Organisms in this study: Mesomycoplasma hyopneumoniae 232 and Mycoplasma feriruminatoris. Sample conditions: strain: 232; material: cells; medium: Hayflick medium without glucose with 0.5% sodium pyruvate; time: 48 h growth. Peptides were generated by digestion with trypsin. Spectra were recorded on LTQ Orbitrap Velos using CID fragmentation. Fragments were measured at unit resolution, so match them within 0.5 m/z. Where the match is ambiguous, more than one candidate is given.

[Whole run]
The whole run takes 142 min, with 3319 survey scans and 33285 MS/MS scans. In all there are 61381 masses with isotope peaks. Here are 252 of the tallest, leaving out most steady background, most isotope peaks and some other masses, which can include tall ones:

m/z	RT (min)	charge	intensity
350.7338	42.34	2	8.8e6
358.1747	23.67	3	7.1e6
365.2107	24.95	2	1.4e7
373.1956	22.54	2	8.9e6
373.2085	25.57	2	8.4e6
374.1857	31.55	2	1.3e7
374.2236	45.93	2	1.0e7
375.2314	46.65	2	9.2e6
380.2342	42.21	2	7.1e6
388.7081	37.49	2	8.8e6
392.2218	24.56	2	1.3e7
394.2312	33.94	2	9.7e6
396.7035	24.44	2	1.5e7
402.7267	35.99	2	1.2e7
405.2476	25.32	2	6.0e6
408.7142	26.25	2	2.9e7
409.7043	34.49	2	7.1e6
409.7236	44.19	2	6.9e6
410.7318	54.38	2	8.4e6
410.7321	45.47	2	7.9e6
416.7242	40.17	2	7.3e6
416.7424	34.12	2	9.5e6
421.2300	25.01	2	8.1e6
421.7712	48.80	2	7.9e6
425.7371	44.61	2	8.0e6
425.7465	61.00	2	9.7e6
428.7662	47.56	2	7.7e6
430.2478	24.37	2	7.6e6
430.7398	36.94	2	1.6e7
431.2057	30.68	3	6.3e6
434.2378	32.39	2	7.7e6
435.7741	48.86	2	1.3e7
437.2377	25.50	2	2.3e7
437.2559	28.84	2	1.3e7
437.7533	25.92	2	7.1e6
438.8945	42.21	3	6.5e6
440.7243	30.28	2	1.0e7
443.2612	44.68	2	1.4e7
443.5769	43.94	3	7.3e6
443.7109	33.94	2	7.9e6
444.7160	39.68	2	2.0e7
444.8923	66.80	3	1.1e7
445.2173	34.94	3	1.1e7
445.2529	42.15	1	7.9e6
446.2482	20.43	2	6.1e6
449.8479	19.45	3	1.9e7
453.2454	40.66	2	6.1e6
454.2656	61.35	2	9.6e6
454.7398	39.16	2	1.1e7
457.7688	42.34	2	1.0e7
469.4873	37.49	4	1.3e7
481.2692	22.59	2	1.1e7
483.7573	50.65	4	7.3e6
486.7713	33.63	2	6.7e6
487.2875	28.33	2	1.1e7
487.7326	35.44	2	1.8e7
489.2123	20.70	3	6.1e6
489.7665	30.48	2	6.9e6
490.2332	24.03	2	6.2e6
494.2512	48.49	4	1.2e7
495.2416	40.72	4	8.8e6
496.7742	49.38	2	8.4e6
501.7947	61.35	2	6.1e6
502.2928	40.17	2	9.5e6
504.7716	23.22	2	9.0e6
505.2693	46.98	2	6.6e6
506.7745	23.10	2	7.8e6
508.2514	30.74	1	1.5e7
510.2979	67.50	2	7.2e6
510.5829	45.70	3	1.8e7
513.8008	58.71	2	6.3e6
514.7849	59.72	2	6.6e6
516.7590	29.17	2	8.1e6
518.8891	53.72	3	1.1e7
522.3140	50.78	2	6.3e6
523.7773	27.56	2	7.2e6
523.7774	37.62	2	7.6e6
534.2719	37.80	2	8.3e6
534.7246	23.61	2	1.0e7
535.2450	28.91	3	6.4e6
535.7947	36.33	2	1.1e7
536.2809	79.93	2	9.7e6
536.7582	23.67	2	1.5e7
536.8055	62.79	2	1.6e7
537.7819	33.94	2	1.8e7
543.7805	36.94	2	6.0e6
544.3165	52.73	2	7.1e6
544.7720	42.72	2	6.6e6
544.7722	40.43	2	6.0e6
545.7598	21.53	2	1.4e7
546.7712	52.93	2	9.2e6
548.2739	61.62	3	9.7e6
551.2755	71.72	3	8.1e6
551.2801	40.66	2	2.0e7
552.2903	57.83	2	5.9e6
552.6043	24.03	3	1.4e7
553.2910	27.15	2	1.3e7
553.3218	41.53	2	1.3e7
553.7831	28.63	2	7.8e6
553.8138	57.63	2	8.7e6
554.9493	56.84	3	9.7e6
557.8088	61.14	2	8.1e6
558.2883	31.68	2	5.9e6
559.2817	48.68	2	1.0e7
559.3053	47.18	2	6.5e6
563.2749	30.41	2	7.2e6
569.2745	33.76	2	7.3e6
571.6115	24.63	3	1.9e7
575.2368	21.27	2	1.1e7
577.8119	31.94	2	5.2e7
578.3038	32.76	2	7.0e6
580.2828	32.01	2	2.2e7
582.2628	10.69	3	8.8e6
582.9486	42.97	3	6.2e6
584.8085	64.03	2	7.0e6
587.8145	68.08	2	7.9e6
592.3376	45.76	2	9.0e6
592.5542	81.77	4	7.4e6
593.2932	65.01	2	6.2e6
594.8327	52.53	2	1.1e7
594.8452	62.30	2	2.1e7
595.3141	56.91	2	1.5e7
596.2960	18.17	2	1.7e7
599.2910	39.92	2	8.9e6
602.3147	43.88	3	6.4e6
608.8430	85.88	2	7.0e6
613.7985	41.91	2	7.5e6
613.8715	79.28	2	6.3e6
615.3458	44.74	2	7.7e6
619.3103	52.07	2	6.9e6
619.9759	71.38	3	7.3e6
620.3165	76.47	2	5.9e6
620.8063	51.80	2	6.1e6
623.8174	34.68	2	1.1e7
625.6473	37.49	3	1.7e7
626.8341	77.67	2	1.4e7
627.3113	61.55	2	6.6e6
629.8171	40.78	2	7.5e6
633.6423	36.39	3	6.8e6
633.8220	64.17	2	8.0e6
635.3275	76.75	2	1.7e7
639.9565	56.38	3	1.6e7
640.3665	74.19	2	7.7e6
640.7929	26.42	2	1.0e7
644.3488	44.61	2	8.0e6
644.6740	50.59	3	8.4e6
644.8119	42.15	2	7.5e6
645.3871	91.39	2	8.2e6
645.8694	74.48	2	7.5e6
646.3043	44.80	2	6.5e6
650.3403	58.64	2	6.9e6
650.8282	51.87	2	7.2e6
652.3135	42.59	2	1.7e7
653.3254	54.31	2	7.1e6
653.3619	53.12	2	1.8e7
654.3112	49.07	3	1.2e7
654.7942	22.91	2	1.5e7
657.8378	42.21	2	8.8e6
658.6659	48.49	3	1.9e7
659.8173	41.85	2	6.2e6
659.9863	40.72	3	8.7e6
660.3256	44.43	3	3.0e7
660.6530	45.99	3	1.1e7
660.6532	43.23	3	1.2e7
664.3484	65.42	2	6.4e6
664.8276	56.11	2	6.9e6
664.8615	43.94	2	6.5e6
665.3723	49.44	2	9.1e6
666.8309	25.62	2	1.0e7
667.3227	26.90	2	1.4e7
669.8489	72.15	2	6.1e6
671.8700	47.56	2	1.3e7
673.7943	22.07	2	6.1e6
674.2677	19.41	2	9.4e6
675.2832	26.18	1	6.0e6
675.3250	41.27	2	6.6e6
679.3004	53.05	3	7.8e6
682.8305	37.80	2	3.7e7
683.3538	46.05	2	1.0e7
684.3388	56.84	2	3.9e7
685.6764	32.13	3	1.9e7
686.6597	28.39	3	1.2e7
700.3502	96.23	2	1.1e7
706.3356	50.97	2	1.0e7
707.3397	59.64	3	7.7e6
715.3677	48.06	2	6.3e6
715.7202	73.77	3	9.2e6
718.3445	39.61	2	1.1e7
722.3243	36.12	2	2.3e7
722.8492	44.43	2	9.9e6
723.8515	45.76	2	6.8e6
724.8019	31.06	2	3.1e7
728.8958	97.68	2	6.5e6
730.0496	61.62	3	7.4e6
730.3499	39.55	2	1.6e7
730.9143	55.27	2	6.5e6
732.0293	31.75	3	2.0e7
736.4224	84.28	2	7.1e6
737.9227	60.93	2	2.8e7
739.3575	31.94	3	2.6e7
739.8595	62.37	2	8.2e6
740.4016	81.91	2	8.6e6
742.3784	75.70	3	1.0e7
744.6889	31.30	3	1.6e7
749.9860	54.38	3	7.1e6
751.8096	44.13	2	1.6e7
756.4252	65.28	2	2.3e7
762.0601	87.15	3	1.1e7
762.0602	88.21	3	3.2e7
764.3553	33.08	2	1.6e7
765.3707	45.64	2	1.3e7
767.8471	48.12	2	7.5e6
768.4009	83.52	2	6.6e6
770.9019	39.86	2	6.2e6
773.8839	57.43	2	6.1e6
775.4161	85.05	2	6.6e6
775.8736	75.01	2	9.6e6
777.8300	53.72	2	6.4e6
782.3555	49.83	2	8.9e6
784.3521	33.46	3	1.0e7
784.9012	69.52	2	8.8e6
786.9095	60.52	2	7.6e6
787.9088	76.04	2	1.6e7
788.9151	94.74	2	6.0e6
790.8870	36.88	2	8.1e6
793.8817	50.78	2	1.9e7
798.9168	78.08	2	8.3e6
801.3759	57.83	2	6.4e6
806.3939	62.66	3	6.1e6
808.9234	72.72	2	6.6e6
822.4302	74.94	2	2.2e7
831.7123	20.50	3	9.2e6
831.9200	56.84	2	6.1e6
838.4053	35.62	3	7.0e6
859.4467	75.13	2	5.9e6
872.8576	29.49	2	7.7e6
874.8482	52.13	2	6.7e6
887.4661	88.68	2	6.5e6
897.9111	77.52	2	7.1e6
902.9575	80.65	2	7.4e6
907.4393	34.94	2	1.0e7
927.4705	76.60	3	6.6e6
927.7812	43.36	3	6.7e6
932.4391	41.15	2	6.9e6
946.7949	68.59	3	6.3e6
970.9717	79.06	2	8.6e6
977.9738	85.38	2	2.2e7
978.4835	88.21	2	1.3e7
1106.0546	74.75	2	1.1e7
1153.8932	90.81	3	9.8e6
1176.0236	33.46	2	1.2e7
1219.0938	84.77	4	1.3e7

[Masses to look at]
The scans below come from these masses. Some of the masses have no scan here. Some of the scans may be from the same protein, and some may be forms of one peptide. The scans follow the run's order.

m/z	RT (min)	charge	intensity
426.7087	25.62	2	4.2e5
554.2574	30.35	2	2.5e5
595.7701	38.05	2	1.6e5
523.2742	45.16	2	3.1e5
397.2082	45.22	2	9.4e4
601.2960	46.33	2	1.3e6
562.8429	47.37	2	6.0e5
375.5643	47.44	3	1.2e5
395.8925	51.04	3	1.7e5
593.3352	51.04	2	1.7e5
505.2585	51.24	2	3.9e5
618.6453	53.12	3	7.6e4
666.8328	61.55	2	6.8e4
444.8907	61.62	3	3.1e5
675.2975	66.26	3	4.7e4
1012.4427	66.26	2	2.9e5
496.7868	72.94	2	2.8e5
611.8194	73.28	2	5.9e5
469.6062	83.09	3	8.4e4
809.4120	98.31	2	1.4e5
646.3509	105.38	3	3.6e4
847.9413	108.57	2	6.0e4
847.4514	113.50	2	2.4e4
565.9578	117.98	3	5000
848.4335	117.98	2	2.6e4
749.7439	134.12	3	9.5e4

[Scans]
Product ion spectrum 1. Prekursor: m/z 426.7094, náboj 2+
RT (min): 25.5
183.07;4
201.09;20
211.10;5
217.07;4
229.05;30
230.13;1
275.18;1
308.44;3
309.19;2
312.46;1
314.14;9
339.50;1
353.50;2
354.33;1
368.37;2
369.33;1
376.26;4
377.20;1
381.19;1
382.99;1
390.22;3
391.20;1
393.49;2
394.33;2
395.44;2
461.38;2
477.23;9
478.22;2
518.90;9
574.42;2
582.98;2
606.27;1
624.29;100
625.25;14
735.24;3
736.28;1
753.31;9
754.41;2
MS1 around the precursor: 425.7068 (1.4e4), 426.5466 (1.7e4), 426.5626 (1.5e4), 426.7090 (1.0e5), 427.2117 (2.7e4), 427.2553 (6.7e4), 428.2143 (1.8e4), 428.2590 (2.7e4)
Peaks accounted for: 390.22 = y3 +NEK | 477.23 = y4 +S | 624.29 = y5 +F | 753.31 = y6 +E | 229.05 = b2 +VE | 376.26 = b3 +F | 735.24 = y6-H2O | 211.10 = b2-H2O | 201.09 = a2 | 377.20 = b3 13C | 478.22 = y4 13C | 625.25 = y5 13C | 754.41 = y6 13C
Leading candidate: VEFSNEK
Reliability: near certain
Source protein: Isoleucine--tRNA ligase (ileS, Q602B7, Mesomycoplasma hyopneumoniae)

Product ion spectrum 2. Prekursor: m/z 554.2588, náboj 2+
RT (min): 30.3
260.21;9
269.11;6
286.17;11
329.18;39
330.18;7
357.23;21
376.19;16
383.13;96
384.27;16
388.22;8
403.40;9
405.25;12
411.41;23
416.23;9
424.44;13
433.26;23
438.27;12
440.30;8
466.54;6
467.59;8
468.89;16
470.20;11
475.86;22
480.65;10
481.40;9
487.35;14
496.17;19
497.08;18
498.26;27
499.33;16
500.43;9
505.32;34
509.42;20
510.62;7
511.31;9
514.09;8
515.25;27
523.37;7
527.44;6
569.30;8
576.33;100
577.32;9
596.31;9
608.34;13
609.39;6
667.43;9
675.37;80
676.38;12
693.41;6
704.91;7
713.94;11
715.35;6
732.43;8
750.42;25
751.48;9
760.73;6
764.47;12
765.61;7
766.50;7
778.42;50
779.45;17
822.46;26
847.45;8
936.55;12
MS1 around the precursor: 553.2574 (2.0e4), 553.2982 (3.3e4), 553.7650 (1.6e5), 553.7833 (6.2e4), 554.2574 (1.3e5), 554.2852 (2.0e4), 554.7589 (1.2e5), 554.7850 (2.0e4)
Peaks accounted for: 376.19 = y3 +NDK | 505.32 = y4 +E | 576.33 = y5 +A | 675.37 = y6 +V | 822.46 = y7 +F | 936.55 = y8 +N | 468.89 = y8++ | 286.17 = b3 +GNN | 433.26 = b4 +F | 732.43 = b7 +VAE | 329.18 = y6-H2O++ | 269.11 = b3-NH3 | 416.23 = b4-NH3 | 515.25 = b5-NH3 | 715.35 = b7-NH3 | 405.25 = a4 | 577.32 = y5 13C | 676.38 = y6 13C
Leading candidate: GNNFVAENDK
Reliability: near certain
Source protein: Isoleucine--tRNA ligase (ileS, Q602B7, Mesomycoplasma hyopneumoniae)

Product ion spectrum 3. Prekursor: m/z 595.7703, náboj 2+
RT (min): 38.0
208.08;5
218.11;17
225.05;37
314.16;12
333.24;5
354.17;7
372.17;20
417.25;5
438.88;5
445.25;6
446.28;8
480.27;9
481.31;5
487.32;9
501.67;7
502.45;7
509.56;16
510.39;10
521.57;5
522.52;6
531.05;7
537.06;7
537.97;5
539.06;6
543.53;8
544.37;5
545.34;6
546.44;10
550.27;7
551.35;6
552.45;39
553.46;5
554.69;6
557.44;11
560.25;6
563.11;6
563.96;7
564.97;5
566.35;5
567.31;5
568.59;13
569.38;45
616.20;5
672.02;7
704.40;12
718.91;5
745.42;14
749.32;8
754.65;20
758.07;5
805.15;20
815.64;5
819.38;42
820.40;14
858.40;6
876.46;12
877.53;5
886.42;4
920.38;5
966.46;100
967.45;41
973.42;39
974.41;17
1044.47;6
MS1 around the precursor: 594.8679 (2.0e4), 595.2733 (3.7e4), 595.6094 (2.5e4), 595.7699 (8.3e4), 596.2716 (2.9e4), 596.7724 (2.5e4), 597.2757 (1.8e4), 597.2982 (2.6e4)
Peaks accounted for: 218.11 = y2 +AK | 333.24 = y3 +D | 446.28 = y4 +L | 704.40 = y6 +EE | 819.38 = y7 +D | 966.46 = y8 +F | 552.45 = y9++ +H | 225.05 = b2 +SH | 372.17 = b3 +F | 616.20 = b5 +DE | 745.42 = b6 +E | 858.40 = b7 +L | 973.42 = b8 +D | 1044.47 = b9 +A | 354.17 = b3-H2O | 487.32 = b4 or b8++ | 820.40 = y7 13C | 967.45 = y8 13C | 974.41 = b8 13C
Leading candidate: SHFDEELDAK
Reliability: near certain
Source protein: Isoleucine--tRNA ligase (ileS, Q602B7, Mesomycoplasma hyopneumoniae)

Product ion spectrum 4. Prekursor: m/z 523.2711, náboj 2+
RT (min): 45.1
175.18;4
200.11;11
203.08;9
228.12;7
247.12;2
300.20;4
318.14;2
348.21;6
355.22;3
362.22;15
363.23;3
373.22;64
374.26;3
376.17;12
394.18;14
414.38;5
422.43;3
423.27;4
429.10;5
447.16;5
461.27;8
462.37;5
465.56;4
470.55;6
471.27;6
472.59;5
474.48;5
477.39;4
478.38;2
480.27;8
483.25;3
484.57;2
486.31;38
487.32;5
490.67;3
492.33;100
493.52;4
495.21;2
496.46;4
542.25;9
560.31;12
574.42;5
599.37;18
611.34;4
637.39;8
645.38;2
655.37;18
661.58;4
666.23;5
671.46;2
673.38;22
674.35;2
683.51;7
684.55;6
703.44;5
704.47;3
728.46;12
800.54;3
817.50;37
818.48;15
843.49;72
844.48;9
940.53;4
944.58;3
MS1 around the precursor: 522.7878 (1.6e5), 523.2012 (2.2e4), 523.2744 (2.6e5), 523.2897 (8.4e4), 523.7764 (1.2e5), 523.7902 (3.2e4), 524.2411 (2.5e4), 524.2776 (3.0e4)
Peaks accounted for: 373.22 = y3 +PEK | 486.31 = y4 +L | 599.37 = y5 +L | 728.46 = y6 +E | 843.49 = y7 +D | 944.58 = y8 +T | 203.08 = b2 +TT | 318.14 = b3 +D | 447.16 = b4 +E | 560.31 = b5 +L | 673.38 = b6 +L | 355.22 = y3-H2O | 429.10 = b4-H2O | 542.25 = b5-H2O | 655.37 = b6-H2O | 175.18 = a2 | 645.38 = a6 | 374.26 = y3 13C | 487.32 = y4 13C | 674.35 = b6 13C | 844.48 = y7 13C
Leading candidate: TTDELLPEK
Reliability: very likely
Source protein: Isoleucine--tRNA ligase (ileS, Q602B7, Mesomycoplasma hyopneumoniae)

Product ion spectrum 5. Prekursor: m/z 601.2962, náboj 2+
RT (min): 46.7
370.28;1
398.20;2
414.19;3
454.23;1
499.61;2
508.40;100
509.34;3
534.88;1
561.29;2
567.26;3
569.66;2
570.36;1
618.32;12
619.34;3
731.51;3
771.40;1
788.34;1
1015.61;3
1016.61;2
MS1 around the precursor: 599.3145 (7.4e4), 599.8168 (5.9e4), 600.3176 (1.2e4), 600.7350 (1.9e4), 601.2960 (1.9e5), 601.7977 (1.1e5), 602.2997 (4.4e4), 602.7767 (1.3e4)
Peaks accounted for: no ion series assigned
Leading candidate: no peptide assigned

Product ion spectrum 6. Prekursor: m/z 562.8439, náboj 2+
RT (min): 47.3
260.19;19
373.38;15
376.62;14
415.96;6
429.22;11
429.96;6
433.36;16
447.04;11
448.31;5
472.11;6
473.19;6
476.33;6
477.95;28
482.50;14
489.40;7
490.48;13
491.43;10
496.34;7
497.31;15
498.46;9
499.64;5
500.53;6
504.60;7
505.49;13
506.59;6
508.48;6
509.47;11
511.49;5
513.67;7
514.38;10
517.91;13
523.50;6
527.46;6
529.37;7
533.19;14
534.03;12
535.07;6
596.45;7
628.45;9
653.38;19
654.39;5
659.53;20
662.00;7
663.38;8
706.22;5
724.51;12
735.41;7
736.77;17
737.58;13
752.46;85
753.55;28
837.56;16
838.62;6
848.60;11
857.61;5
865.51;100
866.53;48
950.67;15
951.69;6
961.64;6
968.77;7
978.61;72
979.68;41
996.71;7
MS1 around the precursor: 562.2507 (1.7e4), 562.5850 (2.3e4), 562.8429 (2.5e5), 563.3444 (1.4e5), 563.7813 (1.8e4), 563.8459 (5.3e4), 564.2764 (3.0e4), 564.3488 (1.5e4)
Peaks accounted for: 260.19 = y2 +LK | 373.38 = y3 +L | 529.37 = y5 +GV | 628.45 = y6 +V | 497.31 = b4 | 596.45 = b5 +V | 653.38 = b6 +G | 752.46 = b7 +V | 865.51 = b8 +L | 433.36 = b8++ | 978.61 = b9 +L | 735.41 = b7-NH3 | 961.64 = b9-NH3 | 837.56 = a8 | 654.39 = b6 13C | 753.55 = b7 13C | 866.53 = b8 13C | 979.68 = b9 13C
Leading candidate: RPNEVGVLLK
Reliability: near certain
Source protein: Isoleucine--tRNA ligase (ileS, Q602B7, Mesomycoplasma hyopneumoniae)

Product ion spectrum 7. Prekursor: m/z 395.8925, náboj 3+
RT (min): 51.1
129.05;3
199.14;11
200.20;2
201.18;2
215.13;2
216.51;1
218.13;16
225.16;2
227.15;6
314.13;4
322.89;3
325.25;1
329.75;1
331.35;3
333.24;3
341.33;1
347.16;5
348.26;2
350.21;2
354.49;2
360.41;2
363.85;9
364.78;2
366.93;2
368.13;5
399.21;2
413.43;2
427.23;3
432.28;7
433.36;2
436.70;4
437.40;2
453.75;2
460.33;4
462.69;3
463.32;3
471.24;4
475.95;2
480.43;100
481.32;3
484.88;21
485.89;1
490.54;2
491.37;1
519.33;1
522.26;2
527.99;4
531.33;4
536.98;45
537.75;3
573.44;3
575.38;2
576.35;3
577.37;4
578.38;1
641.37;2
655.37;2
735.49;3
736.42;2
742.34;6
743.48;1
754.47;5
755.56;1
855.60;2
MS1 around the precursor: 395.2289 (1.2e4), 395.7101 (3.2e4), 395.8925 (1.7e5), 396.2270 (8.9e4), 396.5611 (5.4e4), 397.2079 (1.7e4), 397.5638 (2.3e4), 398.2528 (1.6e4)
Peaks accounted for: 218.13 = y2 +AK | 333.24 = y3 +D | 432.28 = y4 +V | 531.33 = y5 +V | 735.49 = y7 +GF | 436.70 = y8++ +H | 480.43 = y9++ +S | 536.98 = y10++ +L | 227.15 = b2 +LL | 314.13 = b3 +S | 655.37 = b6 +HGF | 754.47 = b7 +V | 427.23 = b8++ +V | 484.88 = b9++ +D | 199.14 = a2 | 433.36 = y4 13C | 755.56 = b7 13C
Leading candidate: LLSHGFVVDAK
Reliability: near certain
Source protein: Isoleucine--tRNA ligase (ileS, Q602B7, Mesomycoplasma hyopneumoniae)

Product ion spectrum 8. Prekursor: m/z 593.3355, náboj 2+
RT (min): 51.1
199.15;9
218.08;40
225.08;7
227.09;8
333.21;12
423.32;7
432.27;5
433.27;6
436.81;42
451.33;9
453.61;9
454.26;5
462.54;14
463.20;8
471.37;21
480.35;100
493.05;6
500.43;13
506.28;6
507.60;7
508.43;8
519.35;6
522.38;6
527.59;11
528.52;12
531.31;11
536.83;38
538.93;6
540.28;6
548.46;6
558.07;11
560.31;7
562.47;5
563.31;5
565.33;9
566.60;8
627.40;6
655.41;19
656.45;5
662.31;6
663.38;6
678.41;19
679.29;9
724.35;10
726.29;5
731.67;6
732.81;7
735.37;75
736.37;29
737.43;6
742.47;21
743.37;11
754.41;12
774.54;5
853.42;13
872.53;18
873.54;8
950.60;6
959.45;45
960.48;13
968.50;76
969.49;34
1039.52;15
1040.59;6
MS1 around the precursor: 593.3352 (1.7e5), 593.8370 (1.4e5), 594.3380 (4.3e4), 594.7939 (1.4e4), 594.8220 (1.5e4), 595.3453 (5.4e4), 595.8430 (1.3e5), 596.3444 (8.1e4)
The same neutral mass as scan 7, at another charge and at about the same time. Recurring here: scan 7's y2, y3, y4, y5, y7, y8++, y9++ and y10++.
Peaks accounted for: 218.08 = y2 +AK | 333.21 = y3 +D | 432.27 = y4 +V | 531.31 = y5 +V | 678.41 = y6 +F | 735.37 = y7 +G | 872.53 = y8 +H | 436.81 = y8++ | 959.45 = y9 +S | 480.35 = y9++ | 536.83 = y10++ +L | 227.09 = b2 +LL | 451.33 = b4 +SH | 655.41 = b6 +GF | 754.41 = b7 +V | 853.42 = b8 +V | 968.50 = b9 +D | 1039.52 = b10 +A | 471.37 = y9-H2O++ | 433.27 = b4-H2O | 950.60 = b9-H2O | 199.15 = a2 | 423.32 = a4 | 627.40 = a6 | 656.45 = b6 13C | 679.29 = y6 13C | 873.54 = y8 13C | 960.48 = y9 13C | 969.49 = b9 13C | 1040.59 = b10 13C
Leading candidate: LLSHGFVVDAK
Reliability: near certain
Source protein: Isoleucine--tRNA ligase (ileS, Q602B7, Mesomycoplasma hyopneumoniae)

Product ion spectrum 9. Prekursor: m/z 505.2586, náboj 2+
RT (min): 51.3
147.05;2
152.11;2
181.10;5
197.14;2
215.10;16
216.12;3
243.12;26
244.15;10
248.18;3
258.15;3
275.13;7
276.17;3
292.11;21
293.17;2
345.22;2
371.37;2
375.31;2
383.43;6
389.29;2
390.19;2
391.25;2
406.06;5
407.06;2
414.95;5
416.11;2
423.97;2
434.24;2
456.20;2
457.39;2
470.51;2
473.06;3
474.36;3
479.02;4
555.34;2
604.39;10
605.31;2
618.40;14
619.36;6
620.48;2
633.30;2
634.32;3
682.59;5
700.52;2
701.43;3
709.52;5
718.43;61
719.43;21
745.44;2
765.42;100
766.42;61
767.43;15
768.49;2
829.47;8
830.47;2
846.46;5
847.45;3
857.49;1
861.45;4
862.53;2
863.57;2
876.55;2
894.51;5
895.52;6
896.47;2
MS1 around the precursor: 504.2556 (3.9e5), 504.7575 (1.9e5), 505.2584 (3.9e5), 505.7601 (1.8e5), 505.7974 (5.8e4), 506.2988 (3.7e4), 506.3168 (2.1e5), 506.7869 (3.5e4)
Peaks accounted for: 147.05 = y1 +K | 248.18 = y2 +T | 434.24 = y3 +W | 604.39 = y5 +LG | 718.43 = y6 +N | 292.11 = b2 +YQ | 406.06 = b3 +N | 701.43 = y6-NH3 | 829.47 = y7-NH3 | 275.13 = b2-NH3 | 389.29 = b3-NH3 | 407.06 = b3 13C | 605.31 = y5 13C | 719.43 = y6 13C | 830.47 = y7-NH3 13C
Leading candidate: YQNLGWTK
Reliability: near certain
Source protein: Isoleucine--tRNA ligase (ileS, Q602B7, Mesomycoplasma hyopneumoniae)

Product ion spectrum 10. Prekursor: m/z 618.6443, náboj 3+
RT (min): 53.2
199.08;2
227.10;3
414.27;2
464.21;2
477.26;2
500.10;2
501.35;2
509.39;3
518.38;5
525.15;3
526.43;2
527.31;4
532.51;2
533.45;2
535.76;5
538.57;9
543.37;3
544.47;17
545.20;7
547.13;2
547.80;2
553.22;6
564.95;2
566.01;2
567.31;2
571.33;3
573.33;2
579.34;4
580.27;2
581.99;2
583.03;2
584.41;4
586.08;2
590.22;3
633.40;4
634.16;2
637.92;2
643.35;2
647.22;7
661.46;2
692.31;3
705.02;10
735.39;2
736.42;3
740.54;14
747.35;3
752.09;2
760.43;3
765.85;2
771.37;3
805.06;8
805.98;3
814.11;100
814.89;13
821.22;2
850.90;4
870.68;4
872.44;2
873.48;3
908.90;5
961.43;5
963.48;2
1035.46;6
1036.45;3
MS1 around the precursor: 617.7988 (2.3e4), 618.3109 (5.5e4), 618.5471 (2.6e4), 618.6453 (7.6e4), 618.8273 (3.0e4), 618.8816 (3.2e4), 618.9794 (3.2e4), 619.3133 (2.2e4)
Peaks accounted for: 579.34 = y5 | 692.31 = y6 +L | 705.02 = y12++ | 740.54 = y13++ +A | 814.11 = y14++ +F | 870.68 = y15++ +I | 227.10 = b2 +II | 532.51 = b5 +FAS | 647.22 = b6 +D | 637.92 = b11++ | 805.06 = y14-H2O++ | 580.27 = y5 13C
Leading candidate: IIFASDKQEELDSETK isolated at M+1
Reliability: near certain
Source protein: Segregation and condensation protein A (mhp653, Q5ZZQ4, Mesomycoplasma hyopneumoniae)

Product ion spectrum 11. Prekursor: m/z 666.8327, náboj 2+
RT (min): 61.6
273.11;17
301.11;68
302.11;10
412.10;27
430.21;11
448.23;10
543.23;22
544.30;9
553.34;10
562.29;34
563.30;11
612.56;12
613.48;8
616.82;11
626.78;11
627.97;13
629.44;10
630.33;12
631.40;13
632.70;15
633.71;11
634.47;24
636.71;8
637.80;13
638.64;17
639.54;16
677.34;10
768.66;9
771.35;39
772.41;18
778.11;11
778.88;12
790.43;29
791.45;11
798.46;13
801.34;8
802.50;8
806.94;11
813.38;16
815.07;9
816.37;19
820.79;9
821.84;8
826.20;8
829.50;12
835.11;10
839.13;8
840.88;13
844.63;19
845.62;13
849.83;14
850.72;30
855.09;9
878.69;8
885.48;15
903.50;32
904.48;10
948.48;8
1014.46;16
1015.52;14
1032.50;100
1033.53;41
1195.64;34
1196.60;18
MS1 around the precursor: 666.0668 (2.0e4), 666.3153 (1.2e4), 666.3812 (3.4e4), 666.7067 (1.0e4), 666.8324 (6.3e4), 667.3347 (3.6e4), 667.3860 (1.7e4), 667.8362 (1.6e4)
Peaks accounted for: 448.23 = y4 | 562.29 = y5 +N | 677.34 = y6 +D | 790.43 = y7 +I | 903.50 = y8 +I | 1032.50 = y9 +E | 1195.64 = y10 +Y | 430.21 = b3 +HYE | 543.23 = b4 +I | 771.35 = b6 +ID | 412.10 = b3-H2O | 1014.46 = b8-H2O | 273.11 = a2 | 301.11 = b2 or y3 | 885.48 = b7 or y8-H2O | 544.30 = b4 13C | 563.30 = y5 13C | 791.45 = y7 13C | 904.48 = y8 13C | 1033.53 = y9 13C | 1196.60 = y10 13C
Leading candidate: HYEIIDNFPGK
Reliability: near certain
Source protein: Isoleucine--tRNA ligase (ileS, Q602B7, Mesomycoplasma hyopneumoniae)

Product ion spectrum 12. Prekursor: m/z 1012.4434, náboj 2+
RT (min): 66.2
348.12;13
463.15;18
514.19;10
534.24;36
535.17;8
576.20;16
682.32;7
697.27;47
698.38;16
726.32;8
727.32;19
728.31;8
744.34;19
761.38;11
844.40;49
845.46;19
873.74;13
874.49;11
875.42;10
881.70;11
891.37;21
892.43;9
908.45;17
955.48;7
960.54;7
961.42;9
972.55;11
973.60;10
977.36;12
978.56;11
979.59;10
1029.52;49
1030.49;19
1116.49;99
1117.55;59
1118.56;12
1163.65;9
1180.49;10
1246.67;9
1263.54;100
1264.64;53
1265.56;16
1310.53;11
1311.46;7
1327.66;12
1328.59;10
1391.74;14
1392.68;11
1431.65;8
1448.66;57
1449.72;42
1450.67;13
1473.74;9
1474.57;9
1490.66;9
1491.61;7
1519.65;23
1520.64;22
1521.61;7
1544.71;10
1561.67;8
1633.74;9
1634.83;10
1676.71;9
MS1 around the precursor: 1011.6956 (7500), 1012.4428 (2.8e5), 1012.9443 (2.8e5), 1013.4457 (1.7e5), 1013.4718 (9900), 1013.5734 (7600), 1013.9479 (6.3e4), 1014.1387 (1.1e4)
Peaks accounted for: 348.12 = y3 +SNK | 463.15 = y4 +D | 534.24 = y5 +A | 697.27 = y6 +Y | 844.40 = y7 +F | 972.55 = y8 +Q | 1029.52 = y9 +G | 1116.49 = y10 +S | 1263.54 = y11 +F | 1391.74 = y12 +Q | 1448.66 = y13 +G | 1519.65 = y14 +A | 1633.74 = y15 +N | 576.20 = b5 | 761.38 = b7 +GQ | 908.45 = b8 +F | 1180.49 = b11 +SGQ | 1327.66 = b12 +F | 1490.66 = b13 +Y | 1561.67 = b14 +A | 1676.71 = b15 +D | 955.48 = y8-NH3 | 1431.65 = y13-NH3 | 744.34 = b7-NH3 | 891.37 = b8-NH3 | 977.36 = b9-H2O | 1310.53 = b12-NH3 | 1544.71 = b14-NH3 | 535.17 = y5 13C | 698.38 = y6 13C | 845.46 = y7 13C | 892.43 = b8-NH3 13C | 1030.49 = y9 13C | 1117.55 = y10 13C | 1264.64 = y11 13C | 1311.46 = b12-NH3 13C | 1328.59 = b12 13C | 1392.68 = y12 13C | 1449.72 = y13 13C | 1491.61 = b13 13C | 1520.64 = y14 13C | 1634.83 = y15 13C
Leading candidate: FNENAGQFSGQFYADSNK
Reliability: near certain
Source protein: Isoleucine--tRNA ligase (ileS, Q602B7, Mesomycoplasma hyopneumoniae)

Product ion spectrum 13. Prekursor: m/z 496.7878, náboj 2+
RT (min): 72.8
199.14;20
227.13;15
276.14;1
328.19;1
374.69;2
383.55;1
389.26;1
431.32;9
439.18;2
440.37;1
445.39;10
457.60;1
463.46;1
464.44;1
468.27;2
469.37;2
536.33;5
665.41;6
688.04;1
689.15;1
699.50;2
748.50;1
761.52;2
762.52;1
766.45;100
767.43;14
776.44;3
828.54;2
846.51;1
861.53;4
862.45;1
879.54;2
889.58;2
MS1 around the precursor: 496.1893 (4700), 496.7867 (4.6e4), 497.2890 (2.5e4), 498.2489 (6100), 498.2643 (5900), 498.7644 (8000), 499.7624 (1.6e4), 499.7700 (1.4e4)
Peaks accounted for: 276.14 = y2 +EK | 389.26 = y3 +L | 536.33 = y4 +F | 665.41 = y5 +E | 766.45 = y6 +T | 879.54 = y7 +I | 227.13 = b2 +LI | 846.51 = b7 | 861.53 = y7-H2O | 431.32 = y7-H2O++ | 828.54 = b7-H2O | 199.14 = a2 | 767.43 = y6 13C
Leading candidate: LITEFLEK
Reliability: near certain
Source protein: Isoleucine--tRNA ligase (ileS, Q602B7, Mesomycoplasma hyopneumoniae)

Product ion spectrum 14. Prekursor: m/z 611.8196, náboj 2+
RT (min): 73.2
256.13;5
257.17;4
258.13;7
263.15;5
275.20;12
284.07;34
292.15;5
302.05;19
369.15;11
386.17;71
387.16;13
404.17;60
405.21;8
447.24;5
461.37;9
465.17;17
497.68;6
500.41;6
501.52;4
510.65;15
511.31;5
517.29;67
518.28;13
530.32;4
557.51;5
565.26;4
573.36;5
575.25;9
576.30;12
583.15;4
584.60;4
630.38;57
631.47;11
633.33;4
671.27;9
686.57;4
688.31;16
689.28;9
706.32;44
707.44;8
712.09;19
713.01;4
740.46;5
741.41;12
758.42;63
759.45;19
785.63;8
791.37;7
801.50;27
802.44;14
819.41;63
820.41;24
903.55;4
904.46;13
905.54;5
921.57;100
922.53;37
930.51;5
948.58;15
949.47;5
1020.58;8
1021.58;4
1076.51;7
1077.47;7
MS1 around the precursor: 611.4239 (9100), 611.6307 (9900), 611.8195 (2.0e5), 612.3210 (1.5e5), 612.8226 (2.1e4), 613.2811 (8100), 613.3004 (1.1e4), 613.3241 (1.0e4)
Peaks accounted for: 275.20 = y2 +QK | 404.17 = y3 +E | 517.29 = y4 +I | 630.38 = y5 +L | 758.42 = y6 +Q | 921.57 = y7 +Y | 461.37 = y7++ | 1020.58 = y8 +V | 302.05 = b3 +DSV | 465.17 = b4 +Y | 706.32 = b6 +QL | 819.41 = b7 +I | 948.58 = b8 +E | 1076.51 = b9 +Q | 258.13 = y2-NH3 | 386.17 = y3-H2O | 740.46 = y6-H2O | 741.41 = y6-NH3 | 903.55 = y7-H2O | 904.46 = y7-NH3 | 284.07 = b3-H2O | 447.24 = b4-H2O | 575.25 = b5-H2O | 576.30 = b5-NH3 | 688.31 = b6-H2O | 801.50 = b7-H2O | 930.51 = b8-H2O | 565.26 = a5 | 791.37 = a7 | 405.21 = y3 13C | 518.28 = y4 13C | 631.47 = y5 13C | 707.44 = b6 13C | 759.45 = y6 13C | 802.44 = b7-H2O 13C | 820.41 = b7 13C | 905.54 = y7-NH3 13C | 922.53 = y7 13C | 949.47 = b8 13C | 1021.58 = y8 13C
Leading candidate: DSVYQLIEQK
Reliability: near certain
Source protein: Isoleucine--tRNA ligase (ileS, Q602B7, Mesomycoplasma hyopneumoniae)

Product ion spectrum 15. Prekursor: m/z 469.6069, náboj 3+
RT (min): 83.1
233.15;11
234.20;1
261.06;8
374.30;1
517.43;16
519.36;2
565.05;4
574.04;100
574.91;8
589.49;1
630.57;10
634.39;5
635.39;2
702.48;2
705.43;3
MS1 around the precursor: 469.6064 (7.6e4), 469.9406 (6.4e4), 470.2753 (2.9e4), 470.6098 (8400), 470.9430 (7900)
Peaks accounted for: 519.36 = y4 | 634.39 = y5 +D | 705.43 = y6 +A | 517.43 = y9++ +TNL | 574.04 = y10++ +I | 630.57 = y11++ +L | 261.06 = b2 +FL | 374.30 = b3 +I | 702.48 = b6 +TNL | 565.05 = y10-H2O++ | 233.15 = a2 | 635.39 = y5 13C
Leading candidate: FLITNLADFKPK
Reliability: near certain
Source protein: Isoleucine--tRNA ligase (ileS, Q602B7, Mesomycoplasma hyopneumoniae)

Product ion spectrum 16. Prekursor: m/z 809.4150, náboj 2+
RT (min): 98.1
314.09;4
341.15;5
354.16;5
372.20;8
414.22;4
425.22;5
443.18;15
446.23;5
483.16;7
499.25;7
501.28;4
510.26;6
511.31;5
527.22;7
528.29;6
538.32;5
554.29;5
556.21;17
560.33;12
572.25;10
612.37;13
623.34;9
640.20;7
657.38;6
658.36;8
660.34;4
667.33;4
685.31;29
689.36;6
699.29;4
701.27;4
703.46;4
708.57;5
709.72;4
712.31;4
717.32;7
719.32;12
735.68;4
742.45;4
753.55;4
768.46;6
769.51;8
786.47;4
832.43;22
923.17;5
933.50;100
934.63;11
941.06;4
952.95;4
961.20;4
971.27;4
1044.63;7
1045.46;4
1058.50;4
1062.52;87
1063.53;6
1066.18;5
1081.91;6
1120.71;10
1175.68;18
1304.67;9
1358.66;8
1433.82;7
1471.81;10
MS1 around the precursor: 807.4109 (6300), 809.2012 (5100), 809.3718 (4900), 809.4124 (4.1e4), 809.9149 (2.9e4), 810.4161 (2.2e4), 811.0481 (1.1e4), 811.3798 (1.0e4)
Peaks accounted for: 446.23 = y3 +WLK | 560.33 = y4 +N | 689.36 = y5 +E | 786.47 = y6 +P | 933.50 = y7 +F | 1062.52 = y8 +E | 1175.68 = y9 +I | 1304.67 = y10 +E | 1433.82 = y11 +E | 717.32 = y11++ | 314.09 = b3 +AIE | 443.18 = b4 +E | 556.21 = b5 +I | 685.31 = b6 +E | 832.43 = b7 +F | 1058.50 = b9 +PE | 1358.66 = b11 +NW | 1471.81 = b12 +L | 768.46 = y6-H2O | 1044.63 = y8-H2O | 425.22 = b4-H2O | 538.32 = b5-H2O | 667.33 = b6-H2O | 657.38 = a6 | 934.63 = y7 13C | 1063.53 = y8 13C
Leading candidate: AIEEIEFPENWLK
Reliability: near certain
Source protein: Isoleucine--tRNA ligase (ileS, Q602B7, Mesomycoplasma hyopneumoniae)

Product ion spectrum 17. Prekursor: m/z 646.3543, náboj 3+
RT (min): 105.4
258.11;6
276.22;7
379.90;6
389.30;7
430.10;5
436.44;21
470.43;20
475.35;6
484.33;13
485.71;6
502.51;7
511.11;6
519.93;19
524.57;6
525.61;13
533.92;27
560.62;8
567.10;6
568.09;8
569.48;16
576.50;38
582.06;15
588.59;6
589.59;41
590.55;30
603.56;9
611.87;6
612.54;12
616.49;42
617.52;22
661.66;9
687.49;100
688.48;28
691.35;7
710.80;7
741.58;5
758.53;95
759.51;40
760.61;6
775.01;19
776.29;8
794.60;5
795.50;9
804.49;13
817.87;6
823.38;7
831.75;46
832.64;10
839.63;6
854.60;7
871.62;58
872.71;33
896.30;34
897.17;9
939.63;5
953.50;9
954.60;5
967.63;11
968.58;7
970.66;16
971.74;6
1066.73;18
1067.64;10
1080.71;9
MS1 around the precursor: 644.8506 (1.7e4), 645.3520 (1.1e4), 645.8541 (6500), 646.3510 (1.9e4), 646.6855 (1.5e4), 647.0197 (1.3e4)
Peaks accounted for: 276.22 = y2 +EK | 389.30 = y3 +L | 502.51 = y4 +L | 616.49 = y5 +N | 687.49 = y6 +A | 758.53 = y7 +A | 379.90 = y7++ | 871.62 = y8 +L | 436.44 = y8++ | 970.66 = y9 +V | 804.49 = b7 | 967.63 = b8 +Y | 484.33 = b8++ | 1066.73 = b9 +V | 533.92 = b9++ | 661.66 = b12++ +LAA | 775.01 = b14++ +NL | 831.75 = b15++ +L | 896.30 = b16++ +E | 741.58 = y7-NH3 | 854.60 = y8-NH3 | 839.63 = y15-H2O++ | 475.35 = b8-H2O++ | 617.52 = y5 13C | 688.48 = y6 13C | 759.51 = y7 13C | 872.71 = y8 13C | 968.58 = b8 13C | 971.74 = y9 13C | 1067.64 = b9 13C
Leading candidate: IKN[Deamidated]GENFYVLAANLLEK
Reliability: likely
Next best: IKNGEN[Deamidated]FYVLAANLLEK [long shot]
Same sequence; the site is what is uncertain.
Source protein: Isoleucine--tRNA ligase (ileS, Q602B7, Mesomycoplasma hyopneumoniae)

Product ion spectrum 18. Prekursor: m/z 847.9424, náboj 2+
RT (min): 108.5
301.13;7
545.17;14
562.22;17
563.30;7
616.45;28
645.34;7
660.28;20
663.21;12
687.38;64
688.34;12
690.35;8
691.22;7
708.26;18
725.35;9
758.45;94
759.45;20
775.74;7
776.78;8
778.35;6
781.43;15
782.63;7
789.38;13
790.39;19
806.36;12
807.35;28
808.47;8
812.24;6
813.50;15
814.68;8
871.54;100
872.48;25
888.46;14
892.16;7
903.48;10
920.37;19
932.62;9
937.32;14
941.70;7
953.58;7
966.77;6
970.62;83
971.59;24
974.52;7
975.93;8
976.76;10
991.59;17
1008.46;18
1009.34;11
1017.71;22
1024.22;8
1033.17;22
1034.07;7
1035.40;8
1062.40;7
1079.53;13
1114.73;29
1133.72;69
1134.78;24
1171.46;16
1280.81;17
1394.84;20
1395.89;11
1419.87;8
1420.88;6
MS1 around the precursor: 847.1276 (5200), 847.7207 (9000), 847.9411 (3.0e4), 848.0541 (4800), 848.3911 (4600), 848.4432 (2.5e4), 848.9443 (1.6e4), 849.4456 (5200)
Peaks accounted for: 616.45 = y5 | 687.38 = y6 +A | 758.45 = y7 +A | 871.54 = y8 +L | 970.62 = y9 +V | 1133.72 = y10 +Y | 1280.81 = y11 +F | 1394.84 = y12 +N | 301.13 = b3 +NGE | 562.22 = b5 +NF | 725.35 = b6 +Y | 937.32 = b8 +VL | 1008.46 = b9 +A | 1079.53 = b10 +A | 1419.87 = b13 +NLL | 953.58 = y9-NH3 | 545.17 = b5-NH3 | 708.26 = b6-NH3 | 806.36 = b7-H2O | 807.35 = b7-NH3 | 920.37 = b8-NH3 | 1062.40 = b10-NH3 | 563.30 = b5 13C | 688.34 = y6 13C | 759.45 = y7 13C | 808.47 = b7-NH3 13C | 872.48 = y8 13C | 971.59 = y9 13C | 1009.34 = b9 13C | 1134.78 = y10 13C | 1395.89 = y12 13C | 1420.88 = b13 13C
Leading candidate: NGENFYVLAANLLEK
Reliability: near certain
Source protein: Isoleucine--tRNA ligase (ileS, Q602B7, Mesomycoplasma hyopneumoniae)

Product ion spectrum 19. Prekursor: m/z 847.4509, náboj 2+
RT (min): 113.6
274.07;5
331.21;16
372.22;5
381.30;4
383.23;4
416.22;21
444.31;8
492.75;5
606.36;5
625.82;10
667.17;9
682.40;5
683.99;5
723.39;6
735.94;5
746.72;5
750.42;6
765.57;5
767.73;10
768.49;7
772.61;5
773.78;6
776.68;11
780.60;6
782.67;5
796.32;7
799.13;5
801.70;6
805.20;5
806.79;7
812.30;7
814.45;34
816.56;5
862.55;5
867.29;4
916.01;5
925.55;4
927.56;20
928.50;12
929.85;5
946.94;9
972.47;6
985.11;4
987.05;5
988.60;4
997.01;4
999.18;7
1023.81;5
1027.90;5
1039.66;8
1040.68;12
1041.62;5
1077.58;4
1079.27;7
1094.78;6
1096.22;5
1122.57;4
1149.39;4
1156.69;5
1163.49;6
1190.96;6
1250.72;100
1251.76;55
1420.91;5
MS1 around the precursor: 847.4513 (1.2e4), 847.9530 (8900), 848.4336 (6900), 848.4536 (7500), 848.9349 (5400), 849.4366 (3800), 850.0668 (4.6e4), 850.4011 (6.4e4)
Peaks accounted for: 814.45 = y6 | 927.56 = y7 +I | 1040.68 = y8 +I | 1250.72 = y10 +PL | 625.82 = y10++ | 1420.91 = y12 +GI | 274.07 = b2 +SW | 331.21 = b3 +G | 444.31 = b4 +I | 372.22 = y3-NH3 | 862.55 = b8-H2O | 416.22 = a4 | 928.50 = y7 13C | 1041.62 = y8 13C | 1251.76 = y10 13C
Leading candidate: SWGIPLIIFYDQNK
Reliability: near certain
Source protein: Isoleucine--tRNA ligase (ileS, Q602B7, Mesomycoplasma hyopneumoniae)

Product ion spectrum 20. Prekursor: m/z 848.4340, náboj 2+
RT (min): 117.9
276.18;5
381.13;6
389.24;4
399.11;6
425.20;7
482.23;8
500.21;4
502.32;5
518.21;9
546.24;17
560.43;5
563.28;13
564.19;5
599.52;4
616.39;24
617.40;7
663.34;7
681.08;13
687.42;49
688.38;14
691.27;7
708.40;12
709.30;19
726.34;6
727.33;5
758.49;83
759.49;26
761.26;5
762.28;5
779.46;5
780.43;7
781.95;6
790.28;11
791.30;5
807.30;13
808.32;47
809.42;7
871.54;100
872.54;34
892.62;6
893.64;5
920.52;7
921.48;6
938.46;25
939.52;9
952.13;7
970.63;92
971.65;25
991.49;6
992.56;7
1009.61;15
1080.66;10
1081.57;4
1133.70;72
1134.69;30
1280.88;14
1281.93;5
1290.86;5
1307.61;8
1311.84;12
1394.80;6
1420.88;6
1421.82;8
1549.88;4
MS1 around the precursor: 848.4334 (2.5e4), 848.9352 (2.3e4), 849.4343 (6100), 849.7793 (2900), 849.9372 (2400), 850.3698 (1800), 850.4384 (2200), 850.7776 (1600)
Against scan 18, the neutral mass is about 0.98 Da heavier. Recurring here: that scan's y5, y6, y7, y8, y9, y10, y11 and y12.
Peaks accounted for: 276.18 = y2 +EK | 389.24 = y3 +L | 502.32 = y4 +L | 616.39 = y5 +N | 687.42 = y6 +A | 758.49 = y7 +A | 871.54 = y8 +L | 970.63 = y9 +V | 1133.70 = y10 +Y | 1280.88 = y11 +F | 1394.80 = y12 +N | 563.28 = b5 | 726.34 = b6 +Y | 938.46 = b8 +VL | 1009.61 = b9 +A | 1080.66 = b10 +A | 1307.61 = b12 +NL | 1420.88 = b13 +L | 1549.88 = b14 +E | 781.95 = y14-H2O++ | 399.11 = b4-NH3 | 546.24 = b5-NH3 | 708.40 = b6-H2O | 709.30 = b6-NH3 | 807.30 = b7-H2O | 808.32 = b7-NH3 | 920.52 = b8-H2O | 991.49 = b9-H2O | 992.56 = b9-NH3 | 564.19 = b5 13C | 617.40 = y5 13C | 688.38 = y6 13C | 759.49 = y7 13C | 809.42 = b7-NH3 13C | 872.54 = y8 13C | 939.52 = b8 13C | 971.65 = y9 13C | 1081.57 = b10 13C | 1134.69 = y10 13C | 1281.93 = y11 13C
Leading candidate: N[Deamidated]GENFYVLAANLLEK
Reliability: very likely
Source protein: Isoleucine--tRNA ligase (ileS, Q602B7, Mesomycoplasma hyopneumoniae)

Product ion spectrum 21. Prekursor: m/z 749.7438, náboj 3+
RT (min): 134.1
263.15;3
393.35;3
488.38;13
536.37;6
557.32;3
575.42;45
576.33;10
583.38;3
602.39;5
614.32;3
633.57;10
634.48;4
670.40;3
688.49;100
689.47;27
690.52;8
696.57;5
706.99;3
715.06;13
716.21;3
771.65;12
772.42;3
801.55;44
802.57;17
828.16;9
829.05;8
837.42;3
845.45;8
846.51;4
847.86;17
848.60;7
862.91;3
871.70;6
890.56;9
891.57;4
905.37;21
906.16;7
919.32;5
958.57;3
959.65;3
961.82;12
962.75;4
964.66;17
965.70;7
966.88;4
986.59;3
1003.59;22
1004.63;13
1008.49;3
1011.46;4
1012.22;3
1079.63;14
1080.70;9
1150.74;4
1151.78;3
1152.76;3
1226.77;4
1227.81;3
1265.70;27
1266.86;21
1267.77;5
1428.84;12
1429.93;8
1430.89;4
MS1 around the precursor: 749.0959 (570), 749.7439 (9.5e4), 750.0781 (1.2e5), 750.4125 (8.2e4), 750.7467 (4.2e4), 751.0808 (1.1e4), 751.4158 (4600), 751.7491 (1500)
Peaks accounted for: 488.38 = y4 | 575.42 = y5 +S | 688.49 = y6 +I | 801.55 = y7 +I | 964.66 = y8 +Y | 1079.63 = y9 +D | 1226.77 = y10 +F | 847.86 = y14++ | 905.37 = y15++ +D | 961.82 = y16++ +L | 986.59 = b17++ | 557.32 = y5-H2O | 536.37 = b5-H2O | 890.56 = b8-H2O | 1003.59 = b9-H2O | 1150.74 = b10-H2O | 1265.70 = b11-H2O | 633.57 = b11-H2O++ | 1428.84 = b12-H2O | 715.06 = b12-H2O++ | 771.65 = b13-H2O++ | 828.16 = b14-H2O++ | 576.33 = y5 13C | 689.47 = y6 13C | 802.57 = y7 13C | 965.70 = y8 13C | 1004.63 = b9-H2O 13C | 1080.70 = y9 13C | 1151.78 = b10-H2O 13C | 1227.81 = y10 13C | 1266.86 = b11-H2O 13C | 1429.93 = b12-H2O 13C
Leading candidate: EPVLDKPEIFDYIISLVEK
Reliability: near certain
Source protein: Isoleucine--tRNA ligase (ileS, Q602B7, Mesomycoplasma hyopneumoniae)

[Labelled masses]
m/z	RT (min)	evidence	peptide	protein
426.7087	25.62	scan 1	VEFSNEK	ileS
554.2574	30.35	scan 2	GNNFVAENDK	ileS
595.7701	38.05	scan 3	SHFDEELDAK	ileS
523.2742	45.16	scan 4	TTDELLPEK	ileS
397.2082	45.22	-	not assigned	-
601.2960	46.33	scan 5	not assigned	-
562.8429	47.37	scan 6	RPNEVGVLLK	ileS
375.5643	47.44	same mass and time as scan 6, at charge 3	RPNEVGVLLK	ileS
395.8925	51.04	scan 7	LLSHGFVVDAK	ileS
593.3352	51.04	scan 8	LLSHGFVVDAK	ileS
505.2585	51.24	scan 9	YQNLGWTK	ileS
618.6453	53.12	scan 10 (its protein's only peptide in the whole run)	IIFASDKQEELDSETK isolated at M+1	mhp653 (rests on one peptide)
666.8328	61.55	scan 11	HYEIIDNFPGK	ileS
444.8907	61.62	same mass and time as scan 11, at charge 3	HYEIIDNFPGK	ileS
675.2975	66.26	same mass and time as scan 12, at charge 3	FNENAGQFSGQFYADSNK	ileS
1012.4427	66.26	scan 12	FNENAGQFSGQFYADSNK	ileS
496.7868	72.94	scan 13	LITEFLEK	ileS
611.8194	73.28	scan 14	DSVYQLIEQK	ileS
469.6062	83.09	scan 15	FLITNLADFKPK	ileS
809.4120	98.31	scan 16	AIEEIEFPENWLK	ileS
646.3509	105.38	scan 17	IKN[Deamidated]GENFYVLAANLLEK (site uncertain)	ileS
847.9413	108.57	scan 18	NGENFYVLAANLLEK	ileS
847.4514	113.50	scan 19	SWGIPLIIFYDQNK	ileS
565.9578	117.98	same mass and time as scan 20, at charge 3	N[Deamidated]GENFYVLAANLLEK	ileS
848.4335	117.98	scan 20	N[Deamidated]GENFYVLAANLLEK	ileS
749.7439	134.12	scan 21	EPVLDKPEIFDYIISLVEK	ileS

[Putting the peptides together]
- Scans 1, 2, 3, 4, 6, 7, 8, 9, 11, 12, 13, 14, 15, 16, 17, 18, 19, 20 and 21: 17 peptides of Isoleucine--tRNA ligase (ileS, Q602B7, Mesomycoplasma hyopneumoniae). These scans cover residues 217-226, 254-270, 279-289, 353-378, 424-436, 456-488, 498-514, 574-584, 646-657, 775-784, 793-802, 810-819 and 839-845 of its 886 residues.